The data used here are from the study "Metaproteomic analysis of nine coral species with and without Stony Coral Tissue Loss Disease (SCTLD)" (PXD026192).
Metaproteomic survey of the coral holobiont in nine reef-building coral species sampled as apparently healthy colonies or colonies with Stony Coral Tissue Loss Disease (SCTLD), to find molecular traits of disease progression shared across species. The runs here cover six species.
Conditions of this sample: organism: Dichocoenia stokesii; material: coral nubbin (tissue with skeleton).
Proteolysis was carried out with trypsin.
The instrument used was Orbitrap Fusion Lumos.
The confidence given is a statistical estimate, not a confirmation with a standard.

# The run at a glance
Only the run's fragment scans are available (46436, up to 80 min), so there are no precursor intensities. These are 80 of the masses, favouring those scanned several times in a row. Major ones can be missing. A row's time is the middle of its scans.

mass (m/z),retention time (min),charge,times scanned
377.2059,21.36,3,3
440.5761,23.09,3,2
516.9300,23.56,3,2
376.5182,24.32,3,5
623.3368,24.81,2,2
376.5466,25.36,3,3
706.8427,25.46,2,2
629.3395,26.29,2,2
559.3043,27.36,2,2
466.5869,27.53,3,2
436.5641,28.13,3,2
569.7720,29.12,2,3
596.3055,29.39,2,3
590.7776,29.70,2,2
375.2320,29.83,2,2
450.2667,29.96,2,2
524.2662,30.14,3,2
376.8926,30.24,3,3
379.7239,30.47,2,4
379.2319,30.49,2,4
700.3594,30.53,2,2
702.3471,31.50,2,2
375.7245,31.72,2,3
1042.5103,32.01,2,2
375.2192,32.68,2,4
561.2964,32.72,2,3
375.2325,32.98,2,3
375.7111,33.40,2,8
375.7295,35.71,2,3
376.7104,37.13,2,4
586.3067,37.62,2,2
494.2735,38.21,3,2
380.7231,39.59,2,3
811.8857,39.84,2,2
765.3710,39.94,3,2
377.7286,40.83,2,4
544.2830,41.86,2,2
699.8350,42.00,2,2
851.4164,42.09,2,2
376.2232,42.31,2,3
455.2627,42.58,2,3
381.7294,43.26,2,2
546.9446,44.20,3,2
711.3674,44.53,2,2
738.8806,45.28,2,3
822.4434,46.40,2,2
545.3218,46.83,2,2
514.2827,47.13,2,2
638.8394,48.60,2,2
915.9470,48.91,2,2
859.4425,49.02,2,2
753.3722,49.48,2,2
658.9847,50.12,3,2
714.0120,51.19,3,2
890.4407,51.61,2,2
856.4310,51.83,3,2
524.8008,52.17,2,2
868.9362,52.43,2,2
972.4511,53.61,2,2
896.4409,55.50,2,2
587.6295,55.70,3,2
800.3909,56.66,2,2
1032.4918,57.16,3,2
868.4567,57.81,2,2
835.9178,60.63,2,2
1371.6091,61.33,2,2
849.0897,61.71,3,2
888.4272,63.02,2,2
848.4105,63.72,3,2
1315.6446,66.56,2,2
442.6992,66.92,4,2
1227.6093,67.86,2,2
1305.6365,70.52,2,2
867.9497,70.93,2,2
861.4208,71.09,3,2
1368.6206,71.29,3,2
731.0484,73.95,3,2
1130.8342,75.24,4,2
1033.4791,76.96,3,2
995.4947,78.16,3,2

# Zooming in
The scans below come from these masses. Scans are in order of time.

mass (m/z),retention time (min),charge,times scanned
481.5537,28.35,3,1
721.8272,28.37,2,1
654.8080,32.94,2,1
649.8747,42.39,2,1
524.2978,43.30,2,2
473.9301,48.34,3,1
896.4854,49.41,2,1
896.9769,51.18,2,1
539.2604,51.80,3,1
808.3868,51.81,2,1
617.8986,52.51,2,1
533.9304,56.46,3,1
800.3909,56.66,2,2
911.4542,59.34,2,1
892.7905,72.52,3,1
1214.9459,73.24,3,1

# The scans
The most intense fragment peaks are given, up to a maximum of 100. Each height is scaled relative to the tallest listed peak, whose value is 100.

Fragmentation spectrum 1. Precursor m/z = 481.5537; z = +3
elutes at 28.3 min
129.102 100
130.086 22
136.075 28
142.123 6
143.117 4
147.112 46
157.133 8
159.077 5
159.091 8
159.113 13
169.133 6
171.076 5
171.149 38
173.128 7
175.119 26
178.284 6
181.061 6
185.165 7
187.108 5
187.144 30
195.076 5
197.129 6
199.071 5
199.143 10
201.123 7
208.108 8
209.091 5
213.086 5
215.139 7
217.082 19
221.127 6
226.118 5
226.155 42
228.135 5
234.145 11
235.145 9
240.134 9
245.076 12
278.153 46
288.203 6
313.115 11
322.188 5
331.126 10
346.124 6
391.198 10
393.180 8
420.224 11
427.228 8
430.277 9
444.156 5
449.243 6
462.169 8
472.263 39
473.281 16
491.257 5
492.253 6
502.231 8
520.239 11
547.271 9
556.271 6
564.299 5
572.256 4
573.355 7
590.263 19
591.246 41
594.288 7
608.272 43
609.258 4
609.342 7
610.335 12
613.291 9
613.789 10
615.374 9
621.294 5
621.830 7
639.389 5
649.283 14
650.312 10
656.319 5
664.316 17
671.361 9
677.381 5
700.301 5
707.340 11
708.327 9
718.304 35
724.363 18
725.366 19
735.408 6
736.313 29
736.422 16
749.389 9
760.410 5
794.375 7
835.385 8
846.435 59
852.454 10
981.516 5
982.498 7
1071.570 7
Fragment ions: y1 +K 147.112, y2 +M 278.153, y3 +D 393.180, y5 +QS 608.272, y6 +V 707.340, y7 +S 794.375, b3 +KFD 391.198, b4 +E 520.239, b5 +E 649.283, b6 +S 736.313, b7 +V 835.385, y1-18 129.102, y1-17 130.086, y5-18 590.263, y5-17 591.246, b4-18 502.231, b6-18 718.304, int(QSD-18) 313.115, int(QSD) 331.126, int(EES) 346.124, int(QSDM) 462.169
Best candidate: KFDEESVQSDMK (0.99)

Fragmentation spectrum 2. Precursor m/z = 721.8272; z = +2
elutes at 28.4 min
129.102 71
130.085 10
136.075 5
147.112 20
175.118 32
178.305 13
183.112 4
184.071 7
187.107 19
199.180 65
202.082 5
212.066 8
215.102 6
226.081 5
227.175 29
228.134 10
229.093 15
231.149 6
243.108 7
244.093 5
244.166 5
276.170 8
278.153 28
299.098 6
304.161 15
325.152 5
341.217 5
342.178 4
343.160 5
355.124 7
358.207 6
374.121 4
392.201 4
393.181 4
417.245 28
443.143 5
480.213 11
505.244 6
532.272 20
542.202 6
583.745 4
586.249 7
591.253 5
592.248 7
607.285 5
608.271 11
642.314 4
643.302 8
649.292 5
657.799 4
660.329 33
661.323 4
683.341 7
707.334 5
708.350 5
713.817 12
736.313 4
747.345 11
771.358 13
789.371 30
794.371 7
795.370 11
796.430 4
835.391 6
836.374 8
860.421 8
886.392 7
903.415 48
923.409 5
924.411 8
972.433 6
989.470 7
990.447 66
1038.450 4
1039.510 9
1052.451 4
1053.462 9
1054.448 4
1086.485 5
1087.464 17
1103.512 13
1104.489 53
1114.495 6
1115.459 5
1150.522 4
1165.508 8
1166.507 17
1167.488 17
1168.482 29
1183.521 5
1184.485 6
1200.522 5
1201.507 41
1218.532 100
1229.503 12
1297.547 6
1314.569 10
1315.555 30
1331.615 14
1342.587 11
The same neutral mass as scan 1, in a different charge state and at about the same time. Recurring here: that scan's b6, b7, y1, y2, y3, y5, y6 and y7.
Fragment ions: y1 +K 147.112, y2 +M 278.153, y3 +D 393.181, y4 +S 480.213, y5 +Q 608.271, y6 +V 707.334, y7 +S 794.371, y8 +E 923.409, y9 +E 1052.451, y10 +D 1167.488, y11 +F 1314.569, b2 +KF 276.170, b5 +DEE 649.292, b6 +S 736.313, b7 +V 835.391, b10 +QSD 1165.508, y1-18 129.102, y1-17 130.085, y5-17 591.253, y11-17 1297.547
Best candidate: KFDEESVQSDMK (0.90)

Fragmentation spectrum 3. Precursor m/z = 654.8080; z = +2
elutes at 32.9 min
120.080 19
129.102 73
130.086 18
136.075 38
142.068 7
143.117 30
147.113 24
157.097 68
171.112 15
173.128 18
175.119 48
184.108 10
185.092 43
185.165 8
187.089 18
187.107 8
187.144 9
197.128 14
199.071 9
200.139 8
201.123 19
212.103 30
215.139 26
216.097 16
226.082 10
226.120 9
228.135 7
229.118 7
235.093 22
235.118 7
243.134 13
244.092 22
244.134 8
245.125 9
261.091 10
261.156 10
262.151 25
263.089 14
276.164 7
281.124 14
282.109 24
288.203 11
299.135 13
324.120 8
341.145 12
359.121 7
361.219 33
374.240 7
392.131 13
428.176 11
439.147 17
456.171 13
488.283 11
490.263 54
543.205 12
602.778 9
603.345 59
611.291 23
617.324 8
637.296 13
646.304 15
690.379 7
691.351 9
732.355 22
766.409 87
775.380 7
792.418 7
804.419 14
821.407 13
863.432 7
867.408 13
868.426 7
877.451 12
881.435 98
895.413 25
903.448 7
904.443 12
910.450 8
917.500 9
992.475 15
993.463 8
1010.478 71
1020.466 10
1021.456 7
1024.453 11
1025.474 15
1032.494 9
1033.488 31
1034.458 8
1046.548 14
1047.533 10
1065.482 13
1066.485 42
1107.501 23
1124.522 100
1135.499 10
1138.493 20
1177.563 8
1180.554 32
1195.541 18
Fragment ions: y1 +R 175.119, y2 +S 262.151, y3 +V 361.219, y4 +E 490.263, y5 +I 603.345, y6 +Y 766.409, y7 +D 881.435, y8 +E 1010.478, y9 +N 1124.522, y10^2 +P 611.291, b2 +SP 185.092, b3 +N 299.135, b4 +E 428.176, b5 +D 543.205, y2-17 245.125, y7-18 863.432, y8-18 992.475, y9-17 1107.501, y10-17^2 602.778, b3-18 281.124, b3-17 282.109, a2 157.097, int(PN-28) 184.108, int(VS) 187.107, int(EV-28) 201.123, int(PN) 212.103, int(IE-28) 215.139, int(NE-28) 216.097, int(NE-18) 226.082, int(EV) 229.118, int(IE) 243.134, int(NE) 244.092, int(PNE) 341.145, int(NED) 359.121, int(PNED) 456.171, imm. Y 136.075
Best candidate: SPNEDYIEVSR (0.99)

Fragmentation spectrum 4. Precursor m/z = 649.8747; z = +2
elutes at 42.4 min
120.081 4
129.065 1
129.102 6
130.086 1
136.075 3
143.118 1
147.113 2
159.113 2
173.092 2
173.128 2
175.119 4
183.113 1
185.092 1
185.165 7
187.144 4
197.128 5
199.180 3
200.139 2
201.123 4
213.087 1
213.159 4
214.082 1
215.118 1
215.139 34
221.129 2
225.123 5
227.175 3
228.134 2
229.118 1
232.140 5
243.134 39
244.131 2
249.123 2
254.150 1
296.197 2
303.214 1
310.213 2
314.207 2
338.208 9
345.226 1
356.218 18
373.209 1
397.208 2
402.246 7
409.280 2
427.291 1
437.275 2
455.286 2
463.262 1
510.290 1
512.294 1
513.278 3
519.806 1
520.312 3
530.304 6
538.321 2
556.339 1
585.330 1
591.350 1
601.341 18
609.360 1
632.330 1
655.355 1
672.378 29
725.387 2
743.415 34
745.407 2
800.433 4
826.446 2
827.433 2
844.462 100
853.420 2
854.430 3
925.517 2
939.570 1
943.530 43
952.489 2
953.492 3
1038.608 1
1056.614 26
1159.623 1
Fragment ions: y1 +R 175.119, y2 +G 232.140, y3 +I 345.226, y4 +G 402.246, y5 +Q 530.304, y6 +A 601.341, y7 +A 672.378, y8 +A 743.415, y9 +T 844.462, y10 +V 943.530, y11 +I 1056.614, b2 +EI 243.134, b3 +I 356.218, b4 +V 455.286, b5 +T 556.339, y5-17 513.278, y7-17 655.355, y9-18 826.446, y9-17 827.433, y10-18 925.517, y10-18^2 463.262, y11-18 1038.608, y11-18^2 519.806, b2-18 225.123, b3-18 338.208, b4-18 437.275, b5-18 538.321, b6-18 609.360, a2 215.139, a4 427.291, int(TA) 173.092, int(VT-28) 173.128, int(VT-18) 183.113, int(IV-28) 185.165, int(II-28) 199.180, int(VT) 201.123, int(IV) 213.159, int(II) 227.175, int(GIG) 228.134, int(TAA) 244.131, int(IVT-18) 296.197, int(IVT) 314.207
Best candidate: EIIVTAAAQGIGR (0.95)

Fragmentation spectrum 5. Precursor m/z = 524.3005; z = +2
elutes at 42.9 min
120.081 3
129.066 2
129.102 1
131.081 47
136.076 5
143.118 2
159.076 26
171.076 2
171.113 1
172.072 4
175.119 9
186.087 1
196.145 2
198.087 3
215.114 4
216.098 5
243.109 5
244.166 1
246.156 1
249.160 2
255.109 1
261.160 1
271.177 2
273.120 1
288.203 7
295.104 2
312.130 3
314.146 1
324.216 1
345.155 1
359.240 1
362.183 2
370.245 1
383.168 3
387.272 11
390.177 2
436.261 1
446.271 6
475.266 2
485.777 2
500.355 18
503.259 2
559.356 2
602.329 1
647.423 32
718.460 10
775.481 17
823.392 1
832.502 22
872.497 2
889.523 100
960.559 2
Fragment ions: y1 +R 175.119, y2 +L 288.203, y3 +V 387.272, y4 +L 500.355, y5 +F 647.423, y5^2 324.216, y6 +A 718.460, y7 +G 775.481, y8 +G 832.502, y9 +G 889.523, y10 +A 960.559, b2 +SA 159.076, b3 +G 216.098, b4 +G 273.120, y2-17 271.177, y3-17 370.245, y9-17 872.497, b3-18 198.087, b4-18 255.109, b5-18 312.130, b6-18 383.168, a2 131.081, int(AG) 129.066, int(GGG) 172.072, int(AGG) 186.087, int(AGGG) 243.109, int(FL) 261.160, imm. F 120.081
Best candidate: SAGGGAFLVLR (0.99)

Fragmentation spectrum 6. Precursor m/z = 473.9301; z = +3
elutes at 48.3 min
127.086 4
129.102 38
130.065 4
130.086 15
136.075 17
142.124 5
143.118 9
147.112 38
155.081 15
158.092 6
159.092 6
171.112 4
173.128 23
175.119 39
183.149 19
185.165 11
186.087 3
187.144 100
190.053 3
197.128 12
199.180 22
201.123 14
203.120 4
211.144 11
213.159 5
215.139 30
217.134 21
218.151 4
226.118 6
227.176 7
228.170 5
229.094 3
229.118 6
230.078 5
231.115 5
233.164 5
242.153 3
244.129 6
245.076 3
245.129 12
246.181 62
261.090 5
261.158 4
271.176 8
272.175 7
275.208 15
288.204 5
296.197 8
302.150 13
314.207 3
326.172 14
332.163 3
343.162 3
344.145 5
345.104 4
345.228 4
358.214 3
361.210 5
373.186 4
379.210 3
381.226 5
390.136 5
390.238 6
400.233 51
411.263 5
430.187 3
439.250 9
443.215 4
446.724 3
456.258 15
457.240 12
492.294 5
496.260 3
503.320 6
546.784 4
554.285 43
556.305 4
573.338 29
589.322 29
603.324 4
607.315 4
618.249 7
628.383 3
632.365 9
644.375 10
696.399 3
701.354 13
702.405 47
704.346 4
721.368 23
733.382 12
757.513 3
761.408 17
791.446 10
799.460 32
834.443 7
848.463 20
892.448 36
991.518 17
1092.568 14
Fragment ions: y1 +K 147.112, y2 +K 275.208, y3 +D 390.238, y4 +L 503.320, y5 +E 632.365, y6 +E 761.408, y7 +M 892.448, y7^2 446.724, y8 +V 991.518, y8^2 496.260, y9 +T 1092.568, y9^2 546.784, y10^2 +I 603.324, b2 +TL 215.139, y1-18 129.102, y1-17 130.086, b2-18 197.128, b4-18 411.263, a2 187.144, int(ITV-18) 296.197, int(ITV) 314.207, int(TVM) 332.163, int(MEE) 390.136
Best candidate: TLITVMEELDKK (0.99)

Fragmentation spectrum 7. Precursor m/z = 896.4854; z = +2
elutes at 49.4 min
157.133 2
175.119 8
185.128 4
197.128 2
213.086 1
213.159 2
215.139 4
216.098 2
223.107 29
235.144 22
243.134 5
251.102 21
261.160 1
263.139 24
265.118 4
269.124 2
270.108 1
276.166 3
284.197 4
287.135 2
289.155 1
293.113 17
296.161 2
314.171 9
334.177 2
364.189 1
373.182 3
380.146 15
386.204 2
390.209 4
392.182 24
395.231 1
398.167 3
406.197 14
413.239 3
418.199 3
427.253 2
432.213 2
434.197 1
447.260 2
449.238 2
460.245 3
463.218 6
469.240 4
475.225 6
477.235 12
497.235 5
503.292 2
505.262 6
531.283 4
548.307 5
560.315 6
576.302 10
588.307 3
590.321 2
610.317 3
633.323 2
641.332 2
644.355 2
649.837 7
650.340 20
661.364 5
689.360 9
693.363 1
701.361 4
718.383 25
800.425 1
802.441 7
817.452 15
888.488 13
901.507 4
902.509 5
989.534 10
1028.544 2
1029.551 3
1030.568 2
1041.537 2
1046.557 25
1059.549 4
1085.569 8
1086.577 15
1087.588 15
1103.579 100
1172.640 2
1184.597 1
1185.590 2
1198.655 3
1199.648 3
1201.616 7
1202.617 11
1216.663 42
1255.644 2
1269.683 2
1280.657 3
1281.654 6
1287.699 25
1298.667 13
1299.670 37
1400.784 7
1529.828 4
Fragment ions: y1 +R 175.119, y2 +T 276.166, y3 +N 390.209, y4 +L 503.292, y5 +G 560.315, y6 +T 661.364, y7 +G 718.383, y8 +V 817.452, y9 +A 888.488, y10 +T 989.534, y11 +G 1046.557, y12 +G 1103.579, y13 +I 1216.663, y14 +A 1287.699, y14^2 644.355, y15 +L 1400.784, y16 +E 1529.828, b2 +VY 263.139, b3 +E 392.182, b4 +L 505.262, b5 +A 576.302, y3-17 373.182, y7-17 701.361, y8-17 800.425, y11-18 1028.544, y12-18 1085.569, y13-18 1198.655, y14-18 1269.683, a2 235.144, a3 364.189, a5 548.307, int(LA-28) 157.133, int(LA) 185.128, int(EL-28) 215.139, int(NT) 216.098, int(EL) 243.134, int(YE-28) 265.118, int(GGTA) 287.135, int(YE) 293.113, int(ELA-18) 296.161, int(ELA) 314.171, int(TGLN) 386.204, int(YEL) 406.197, int(ELAI) 427.253, int(YELA) 477.235, y13-18 iso1 1199.648
Best candidate: VYELAIGGTAVGTGLNTR (0.98)

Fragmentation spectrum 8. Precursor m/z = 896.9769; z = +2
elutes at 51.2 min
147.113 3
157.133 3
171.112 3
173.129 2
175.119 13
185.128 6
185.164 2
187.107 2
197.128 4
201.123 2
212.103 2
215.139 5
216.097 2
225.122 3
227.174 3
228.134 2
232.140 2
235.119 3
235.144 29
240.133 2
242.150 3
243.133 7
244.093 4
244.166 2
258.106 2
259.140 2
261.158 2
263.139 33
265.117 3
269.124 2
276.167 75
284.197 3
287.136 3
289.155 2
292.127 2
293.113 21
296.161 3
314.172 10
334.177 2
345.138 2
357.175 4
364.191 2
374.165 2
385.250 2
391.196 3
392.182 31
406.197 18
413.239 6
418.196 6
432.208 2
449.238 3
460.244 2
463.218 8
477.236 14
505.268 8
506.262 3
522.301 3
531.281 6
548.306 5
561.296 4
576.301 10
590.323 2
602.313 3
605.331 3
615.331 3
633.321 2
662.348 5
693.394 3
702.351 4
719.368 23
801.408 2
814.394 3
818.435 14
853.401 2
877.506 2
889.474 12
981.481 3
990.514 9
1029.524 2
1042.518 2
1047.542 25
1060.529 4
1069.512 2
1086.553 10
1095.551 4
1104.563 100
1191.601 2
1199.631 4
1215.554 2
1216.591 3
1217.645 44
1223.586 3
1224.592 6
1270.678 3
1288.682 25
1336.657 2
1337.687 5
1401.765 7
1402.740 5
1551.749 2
Compared with scan 7, the neutral mass is about 0.98 Da heavier. Shared peaks include scan 7's b2, b3, b4, b5, y1 and y2. Shifted by that mass: scan 7's y3 to 391.196, y5 to 561.296, y6 to 662.348, y7 to 719.368, y8 to 818.435.
Fragment ions: y1 +R 175.119, y2 +T 276.167, y3 +N[Deamidated] 391.196, y5 +GL 561.296, y6 +T 662.348, y7 +G 719.368, y8 +V 818.435, y9 +A 889.474, y10 +T 990.514, y11 +G 1047.542, y12 +G 1104.563, y13 +I 1217.645, y14 +A 1288.682, y15 +L 1401.765, b2 +VY 263.139, b3 +E 392.182, b4 +L 505.268, b5 +A 576.301, y2-17 259.140, y8-17 801.408, y11-18 1029.524, y12-18 1086.553, y13-18 1199.631, y14-18 1270.678, a2 235.144, a3 364.191, a5 548.306, int(LA-28) 157.133, int(IG) 171.112, int(LA) 185.128, int(EL-28) 215.139, int(GGT) 216.097, int(EL-18) 225.122, int(IGG) 228.134, int(AIG) 242.150, int(EL) 243.133, int(YE-28) 265.117, int(GGTA) 287.136, int(YE) 293.113, int(ELA-18) 296.161, int(ELA) 314.172, int(YEL) 406.197, int(YELA) 477.236
Best candidate: VYELAIGGTAVGTGLN[Deamidated]TR (0.99)

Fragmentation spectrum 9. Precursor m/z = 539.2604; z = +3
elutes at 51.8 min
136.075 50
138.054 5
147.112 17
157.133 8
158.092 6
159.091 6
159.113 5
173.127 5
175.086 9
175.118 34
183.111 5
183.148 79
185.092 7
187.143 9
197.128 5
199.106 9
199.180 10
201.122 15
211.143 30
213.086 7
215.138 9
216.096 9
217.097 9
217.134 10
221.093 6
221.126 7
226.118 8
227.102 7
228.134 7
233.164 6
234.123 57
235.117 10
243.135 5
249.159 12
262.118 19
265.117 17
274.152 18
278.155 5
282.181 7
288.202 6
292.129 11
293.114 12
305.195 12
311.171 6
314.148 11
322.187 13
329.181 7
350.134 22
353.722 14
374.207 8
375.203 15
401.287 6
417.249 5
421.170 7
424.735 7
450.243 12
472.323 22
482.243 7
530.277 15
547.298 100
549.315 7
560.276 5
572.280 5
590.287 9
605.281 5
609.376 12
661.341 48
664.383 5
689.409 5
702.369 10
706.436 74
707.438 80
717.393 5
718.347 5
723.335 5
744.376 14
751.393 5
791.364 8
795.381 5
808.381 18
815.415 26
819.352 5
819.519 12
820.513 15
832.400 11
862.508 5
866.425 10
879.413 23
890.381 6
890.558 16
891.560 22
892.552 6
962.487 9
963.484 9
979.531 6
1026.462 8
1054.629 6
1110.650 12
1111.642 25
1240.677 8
Fragment ions: y1 +R 175.118, y2 +F 322.187, y3 +Q 450.243, y4 +P 547.298, y4^2 274.152, y5 +N 661.341, y6 +M[Oxidation] 808.381, y7 +A 879.413, y8 +F 1026.462, b2 +NF 262.118, b3 +L 375.203, b5 +NT 590.287, y1-17 158.092, y4-17 530.277, y6-64 744.376, y7-64 815.415, y8-64 962.487, b5-18 572.280, b7-17 791.364, a2 234.123, int(LNT-18) 311.171, int(LNT) 329.181, y8-64 iso1 963.484
Best candidate: NFLNTFAM[Oxidation]NPQFR (0.99)

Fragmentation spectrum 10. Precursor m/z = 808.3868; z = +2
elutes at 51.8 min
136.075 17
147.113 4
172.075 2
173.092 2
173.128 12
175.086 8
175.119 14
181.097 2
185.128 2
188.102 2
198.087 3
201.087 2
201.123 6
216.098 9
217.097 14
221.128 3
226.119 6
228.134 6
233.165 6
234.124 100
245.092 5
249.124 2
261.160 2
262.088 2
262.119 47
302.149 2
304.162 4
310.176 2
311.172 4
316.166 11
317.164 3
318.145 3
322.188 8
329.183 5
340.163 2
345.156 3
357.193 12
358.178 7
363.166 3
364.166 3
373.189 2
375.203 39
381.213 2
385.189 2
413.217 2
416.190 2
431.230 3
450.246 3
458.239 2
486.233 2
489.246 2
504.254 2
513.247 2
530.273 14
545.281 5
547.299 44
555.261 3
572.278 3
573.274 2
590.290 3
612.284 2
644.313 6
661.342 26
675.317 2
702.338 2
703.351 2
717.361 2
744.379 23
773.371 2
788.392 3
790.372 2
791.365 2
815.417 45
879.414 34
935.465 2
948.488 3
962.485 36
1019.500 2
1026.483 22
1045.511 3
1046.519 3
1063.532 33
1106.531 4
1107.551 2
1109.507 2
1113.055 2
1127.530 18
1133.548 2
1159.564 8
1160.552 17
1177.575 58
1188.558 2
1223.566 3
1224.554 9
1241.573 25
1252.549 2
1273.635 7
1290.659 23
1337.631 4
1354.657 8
Same neutral mass as scan 9, in a different charge state and at about the same time. Shared peaks include that scan's b5, y1, y2, y3, y4, y5, y7 and y8.
Fragment ions: y1 +R 175.119, y2 +F 322.188, y3 +Q 450.246, y4 +P 547.299, y5 +N 661.342, y7 +AM[Oxidation] 879.414, y8 +F 1026.483, y9 +T 1127.530, y10 +N 1241.573, y11 +L 1354.657, b2 +NF 262.119, b3 +L 375.203, b4 +N 489.246, b5 +T 590.290, y4-17 530.273, y5-17 644.313, y6-64 744.379, y7-64 815.417, y8-64 962.485, y9-64 1063.532, y9-18^2 555.261, y10-64 1177.575, y10-18 1223.566, y10-17 1224.554, y10-18^2 612.284, y11-64 1290.659, y11-17 1337.631, b2-17 245.092, b3-18 357.193, b3-17 358.178, b5-18 572.278, b7-17 791.365, a2 234.124, int(NT-28) 188.102, int(NT-18) 198.087, int(NT) 216.098, int(TF-28) 221.128, int(PQ) 226.119, int(LN) 228.134, int(FL-28) 233.165, int(TF) 249.124, int(FL) 261.160, int(M[Oxidation]N) 262.088, int(LNT-18) 311.172, int(LNT) 329.183, int(NPQ) 340.163, int(NTF-18) 345.156, int(NTF) 363.166, int(PQF) 373.189
Best candidate: NFLNTFAM[Oxidation]NPQFR (0.99)

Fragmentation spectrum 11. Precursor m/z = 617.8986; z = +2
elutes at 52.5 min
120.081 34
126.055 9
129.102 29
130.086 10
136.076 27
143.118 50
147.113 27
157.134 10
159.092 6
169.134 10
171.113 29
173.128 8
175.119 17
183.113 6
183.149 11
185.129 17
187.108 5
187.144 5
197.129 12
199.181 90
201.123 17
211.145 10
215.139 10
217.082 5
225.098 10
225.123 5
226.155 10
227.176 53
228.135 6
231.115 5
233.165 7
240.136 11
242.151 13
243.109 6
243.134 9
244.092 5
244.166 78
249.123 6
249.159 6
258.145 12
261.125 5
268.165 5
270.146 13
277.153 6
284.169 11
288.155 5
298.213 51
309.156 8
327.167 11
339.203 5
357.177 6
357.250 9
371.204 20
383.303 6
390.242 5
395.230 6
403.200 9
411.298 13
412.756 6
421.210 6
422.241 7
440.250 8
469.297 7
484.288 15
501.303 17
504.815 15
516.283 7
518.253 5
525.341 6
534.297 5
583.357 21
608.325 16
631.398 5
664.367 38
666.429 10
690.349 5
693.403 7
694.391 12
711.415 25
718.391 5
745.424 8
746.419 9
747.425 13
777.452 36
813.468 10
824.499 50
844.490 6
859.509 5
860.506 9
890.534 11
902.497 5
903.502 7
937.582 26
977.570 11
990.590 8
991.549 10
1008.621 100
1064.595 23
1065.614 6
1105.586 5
Fragment ions: y1 +K 147.113, y2 +H 284.169, y3 +S 371.204, y4 +L 484.288, y5 +V 583.357, y6 +Q 711.415, y7 +L 824.499, y7^2 412.756, y8 +L 937.582, y8^2 469.297, y9 +A 1008.621, y9^2 504.815, b2 +LI 227.176, b3 +A 298.213, b4 +L 411.298, y1-18 129.102, y1-17 130.086, y6-18 693.403, y6-17 694.391, a2 199.181, a4 383.303
Best candidate: LIALLQVLSHK (0.99)
Likely interfering peptide: GLSSLLYGSIPK [z=2] - b2 171.113, y2 244.166, b3 258.145, y3 357.250, y5 501.303, y6 664.367, y7 777.452, y8 890.534, y9 977.570, b10 991.549, y10 1064.595

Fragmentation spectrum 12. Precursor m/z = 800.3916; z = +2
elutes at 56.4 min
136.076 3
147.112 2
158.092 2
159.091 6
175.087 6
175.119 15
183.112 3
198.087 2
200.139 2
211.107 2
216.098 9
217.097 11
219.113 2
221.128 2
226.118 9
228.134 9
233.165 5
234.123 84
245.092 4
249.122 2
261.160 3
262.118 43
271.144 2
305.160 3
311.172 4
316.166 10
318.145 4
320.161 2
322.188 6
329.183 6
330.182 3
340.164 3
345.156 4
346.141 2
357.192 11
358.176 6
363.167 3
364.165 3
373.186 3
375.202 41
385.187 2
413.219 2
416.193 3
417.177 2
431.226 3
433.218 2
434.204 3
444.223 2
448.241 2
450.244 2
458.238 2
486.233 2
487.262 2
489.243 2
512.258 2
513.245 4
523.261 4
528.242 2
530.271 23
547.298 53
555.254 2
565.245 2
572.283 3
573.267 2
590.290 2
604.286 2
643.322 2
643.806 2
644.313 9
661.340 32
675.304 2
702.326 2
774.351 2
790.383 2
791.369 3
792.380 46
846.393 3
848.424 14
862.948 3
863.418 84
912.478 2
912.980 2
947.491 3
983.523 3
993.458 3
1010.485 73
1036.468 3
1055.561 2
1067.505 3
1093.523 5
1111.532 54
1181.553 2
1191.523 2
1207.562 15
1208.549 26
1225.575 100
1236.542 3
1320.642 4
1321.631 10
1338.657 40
Compared with scan 10, this peptide measures about 15.99 Da lighter. Recurring here: scan 10's b3, b4, b5, y1, y2, y3, y4 and y5. Moved by the same mass: scan 10's y7 to 863.418, y8 to 1010.485, y9 to 1111.532, y10 to 1225.575, y11 to 1338.657.
Fragment ions: y1 +R 175.119, y2 +F 322.188, y3 +Q 450.244, y4 +P 547.298, y5 +N 661.340, y6 +M 792.380, y7 +A 863.418, y8 +F 1010.485, y9 +T 1111.532, y10 +N 1225.575, y11 +L 1338.657, b2 +NF 262.118, b3 +L 375.202, b4 +N 489.243, b5 +T 590.290, y1-17 158.092, y2-17 305.160, y3-17 433.218, y4-17 530.271, y5-17 644.313, y7-17 846.393, y8-17 993.458, y9-18 1093.523, y10-18 1207.562, y10-17 1208.549, y10-18^2 604.286, y11-18 1320.642, y11-17 1321.631, b2-17 245.092, b3-18 357.192, b3-17 358.176, b5-18 572.283, b5-17 573.267, b7-18 790.383, a2 234.123, int(NT-18) 198.087, int(LN-28) 200.139, int(NT) 216.098, int(FA) 219.113, int(TF-28) 221.128, int(PQ) 226.118, int(LN) 228.134, int(FL-28) 233.165, int(TF) 249.122, int(FL) 261.160, int(LNT-18) 311.172, int(TFA) 320.161, int(LNT) 329.183, int(NTF-18) 345.156, int(NTF) 363.167, int(PQF) 373.186, int(NTFA) 434.204
Best candidate: NFLNTFAMNPQFR (0.99)

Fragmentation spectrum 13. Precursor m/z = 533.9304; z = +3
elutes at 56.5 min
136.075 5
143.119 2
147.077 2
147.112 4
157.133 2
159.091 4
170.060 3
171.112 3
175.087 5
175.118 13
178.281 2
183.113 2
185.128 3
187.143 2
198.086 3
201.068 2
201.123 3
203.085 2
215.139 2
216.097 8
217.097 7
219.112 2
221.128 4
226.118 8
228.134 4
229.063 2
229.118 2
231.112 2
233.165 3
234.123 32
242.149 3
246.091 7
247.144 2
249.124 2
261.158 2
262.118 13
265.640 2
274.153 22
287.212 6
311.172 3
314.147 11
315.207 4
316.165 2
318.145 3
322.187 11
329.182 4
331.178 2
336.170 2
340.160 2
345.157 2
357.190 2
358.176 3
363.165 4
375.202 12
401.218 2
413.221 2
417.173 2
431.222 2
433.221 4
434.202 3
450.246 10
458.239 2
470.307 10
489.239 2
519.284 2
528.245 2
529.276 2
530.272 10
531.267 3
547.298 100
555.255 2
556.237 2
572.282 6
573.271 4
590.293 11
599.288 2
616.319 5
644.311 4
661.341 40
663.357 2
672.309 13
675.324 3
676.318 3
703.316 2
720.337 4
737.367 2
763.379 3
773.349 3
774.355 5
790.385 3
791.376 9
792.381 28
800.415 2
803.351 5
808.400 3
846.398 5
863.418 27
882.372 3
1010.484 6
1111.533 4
Same neutral mass as scan 12, at another charge and at about the same time. The peaks in common include that scan's y2, y3, y4, y5, y6, y7, y8 and y9.
Fragment ions: y1 +R 175.118, y2 +F 322.187, y3 +Q 450.246, y4 +P 547.298, y4^2 274.153, y5 +N 661.341, y5^2 331.178, y6 +M 792.381, y7 +A 863.418, y8 +F 1010.484, y9 +T 1111.533, b2 +NF 262.118, b3 +L 375.202, b5 +NT 590.293, b6 +F 737.367, b7 +A 808.400, y3-17 433.221, y4-17 530.272, y4-17^2 265.640, y5-17 644.311, y7-17 846.398, b3-18 357.190, b3-17 358.176, b5-18 572.282, b5-17 573.271, b6-17 720.337, b7-18 790.385, b7-17 791.376, a2 234.123, int(NT-18) 198.086, int(AM) 203.085, int(NT) 216.097, int(FA) 219.112, int(TF-28) 221.128, int(PQ) 226.118, int(LN) 228.134, int(TF-18) 231.112, int(FL-28) 233.165, int(MN) 246.091, int(TF) 249.124, int(FL) 261.158, int(LNT-18) 311.172, int(LNT) 329.182, int(NPQ) 340.160, int(NTF-18) 345.157, int(NTF) 363.165, int(NTFA) 434.202
Best candidate: NFLNTFAMNPQFR (0.99)

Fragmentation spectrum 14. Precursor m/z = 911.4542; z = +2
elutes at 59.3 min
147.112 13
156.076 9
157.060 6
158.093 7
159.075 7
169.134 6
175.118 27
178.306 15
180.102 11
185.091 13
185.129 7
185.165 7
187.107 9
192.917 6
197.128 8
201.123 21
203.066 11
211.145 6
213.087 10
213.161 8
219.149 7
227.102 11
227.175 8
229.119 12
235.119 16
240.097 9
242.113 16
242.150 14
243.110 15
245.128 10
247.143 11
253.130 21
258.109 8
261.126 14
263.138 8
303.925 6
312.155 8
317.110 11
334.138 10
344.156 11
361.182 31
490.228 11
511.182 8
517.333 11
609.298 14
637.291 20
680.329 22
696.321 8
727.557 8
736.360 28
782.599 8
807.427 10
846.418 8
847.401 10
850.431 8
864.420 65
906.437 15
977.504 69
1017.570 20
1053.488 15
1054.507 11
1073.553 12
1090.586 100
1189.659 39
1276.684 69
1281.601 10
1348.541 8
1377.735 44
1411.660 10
Fragment ions: y1 +R 175.118, y3 +GE 361.182, y4 +E 490.228, y5 +F 637.291, y6 +V 736.360, y7 +Q 864.420, y8 +I 977.504, y9 +L 1090.586, y10 +V 1189.659, y11 +S 1276.684, y12 +T 1377.735, b2 +SD 203.066, b3 +N 317.110, y1-17 158.093, y3-17 344.156, y7-17 847.401, y9-17 1073.553, int(VL-28) 185.165, int(SV) 187.107, int(VL) 213.161, int(VF-28) 219.149, int(LI) 227.175, int(IQ) 242.150, int(NQ) 243.110, int(VF) 247.143, int(FEG) 334.138
Best candidate: SDNQTSVLIQVFEGER (0.99)

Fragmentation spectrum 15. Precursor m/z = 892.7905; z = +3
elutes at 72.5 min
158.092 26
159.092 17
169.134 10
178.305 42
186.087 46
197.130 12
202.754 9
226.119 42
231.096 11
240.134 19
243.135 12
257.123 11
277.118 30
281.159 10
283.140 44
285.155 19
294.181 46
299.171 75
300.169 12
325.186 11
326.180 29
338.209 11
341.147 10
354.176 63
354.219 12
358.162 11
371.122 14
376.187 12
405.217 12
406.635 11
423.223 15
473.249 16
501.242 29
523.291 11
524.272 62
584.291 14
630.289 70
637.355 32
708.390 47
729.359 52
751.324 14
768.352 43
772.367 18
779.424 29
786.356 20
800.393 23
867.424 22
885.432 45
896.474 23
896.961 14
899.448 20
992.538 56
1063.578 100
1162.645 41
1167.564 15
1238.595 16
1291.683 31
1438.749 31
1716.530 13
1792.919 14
Fragment ions: y2 +FK 294.181, y3 +E 423.223, y4 +T 524.272, y5 +L 637.355, y6 +A 708.390, y7 +A 779.424, y9 +VN 992.538, y10 +A 1063.578, y11 +V 1162.645, y12 +E 1291.683, y13 +F 1438.749, y18^2 896.474, b2 +NA 186.087, b3 +I 299.171, b8 786.356, b9 +V 885.432, b13 1167.564, b14 +A 1238.595, y3-18 405.217, y10-18^2 523.291, b3-18 281.159, b8-18 768.352, b9-18 867.424, a2 158.092, int(VP-28) 169.134, int(VP) 197.130, int(PGA) 226.119, int(TE) 231.096, int(IE) 243.135, int(NAA) 257.123, int(FE) 277.118, int(PGAG) 283.140, int(AVN) 285.155, int(VPGA) 325.186, int(PGAGA) 354.176, int(IED) 358.162, int(FEV) 376.187, int(PGAGAF) 501.242
Best candidate: NAIEDGSVVPGAGAFEVAVNAALTEFK (0.99)

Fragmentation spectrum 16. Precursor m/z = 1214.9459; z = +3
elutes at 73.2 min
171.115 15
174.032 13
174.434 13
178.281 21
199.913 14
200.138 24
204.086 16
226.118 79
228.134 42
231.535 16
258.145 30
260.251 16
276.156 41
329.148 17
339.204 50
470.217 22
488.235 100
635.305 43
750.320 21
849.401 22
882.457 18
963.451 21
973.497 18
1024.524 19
Fragment ions: y2 +EK 276.156, y4 +PD 488.235, y5 +F 635.305, y7 +VD 849.401, y8 +N 963.451, b2 +NL 228.134, y2-18 258.145, a2 200.138, int(VA) 171.115, int(PQ) 226.118, int(DVN) 329.148, int(IPQ) 339.204
Best candidate: NLNLAFEVAETQLEIPQLLEAEDVNVDFPDEK (0.60)

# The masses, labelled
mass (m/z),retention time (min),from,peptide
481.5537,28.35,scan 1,KFDEESVQSDMK
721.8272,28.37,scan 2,KFDEESVQSDMK
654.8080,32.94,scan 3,SPNEDYIEVSR
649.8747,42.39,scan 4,EIIVTAAAQGIGR
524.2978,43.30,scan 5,SAGGGAFLVLR
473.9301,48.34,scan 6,TLITVMEELDKK
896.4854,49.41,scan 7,VYELAIGGTAVGTGLNTR
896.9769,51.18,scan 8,VYELAIGGTAVGTGLN[Deamidated]TR
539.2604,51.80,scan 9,NFLNTFAM[Oxidation]NPQFR
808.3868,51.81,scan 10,NFLNTFAM[Oxidation]NPQFR
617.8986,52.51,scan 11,LIALLQVLSHK
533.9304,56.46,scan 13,NFLNTFAMNPQFR
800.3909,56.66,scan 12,NFLNTFAMNPQFR
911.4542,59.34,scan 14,SDNQTSVLIQVFEGER
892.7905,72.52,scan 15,NAIEDGSVVPGAGAFEVAVNAALTEFK
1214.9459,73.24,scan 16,NLNLAFEVAETQLEIPQLLEAEDVNVDFPDEK (uncertain)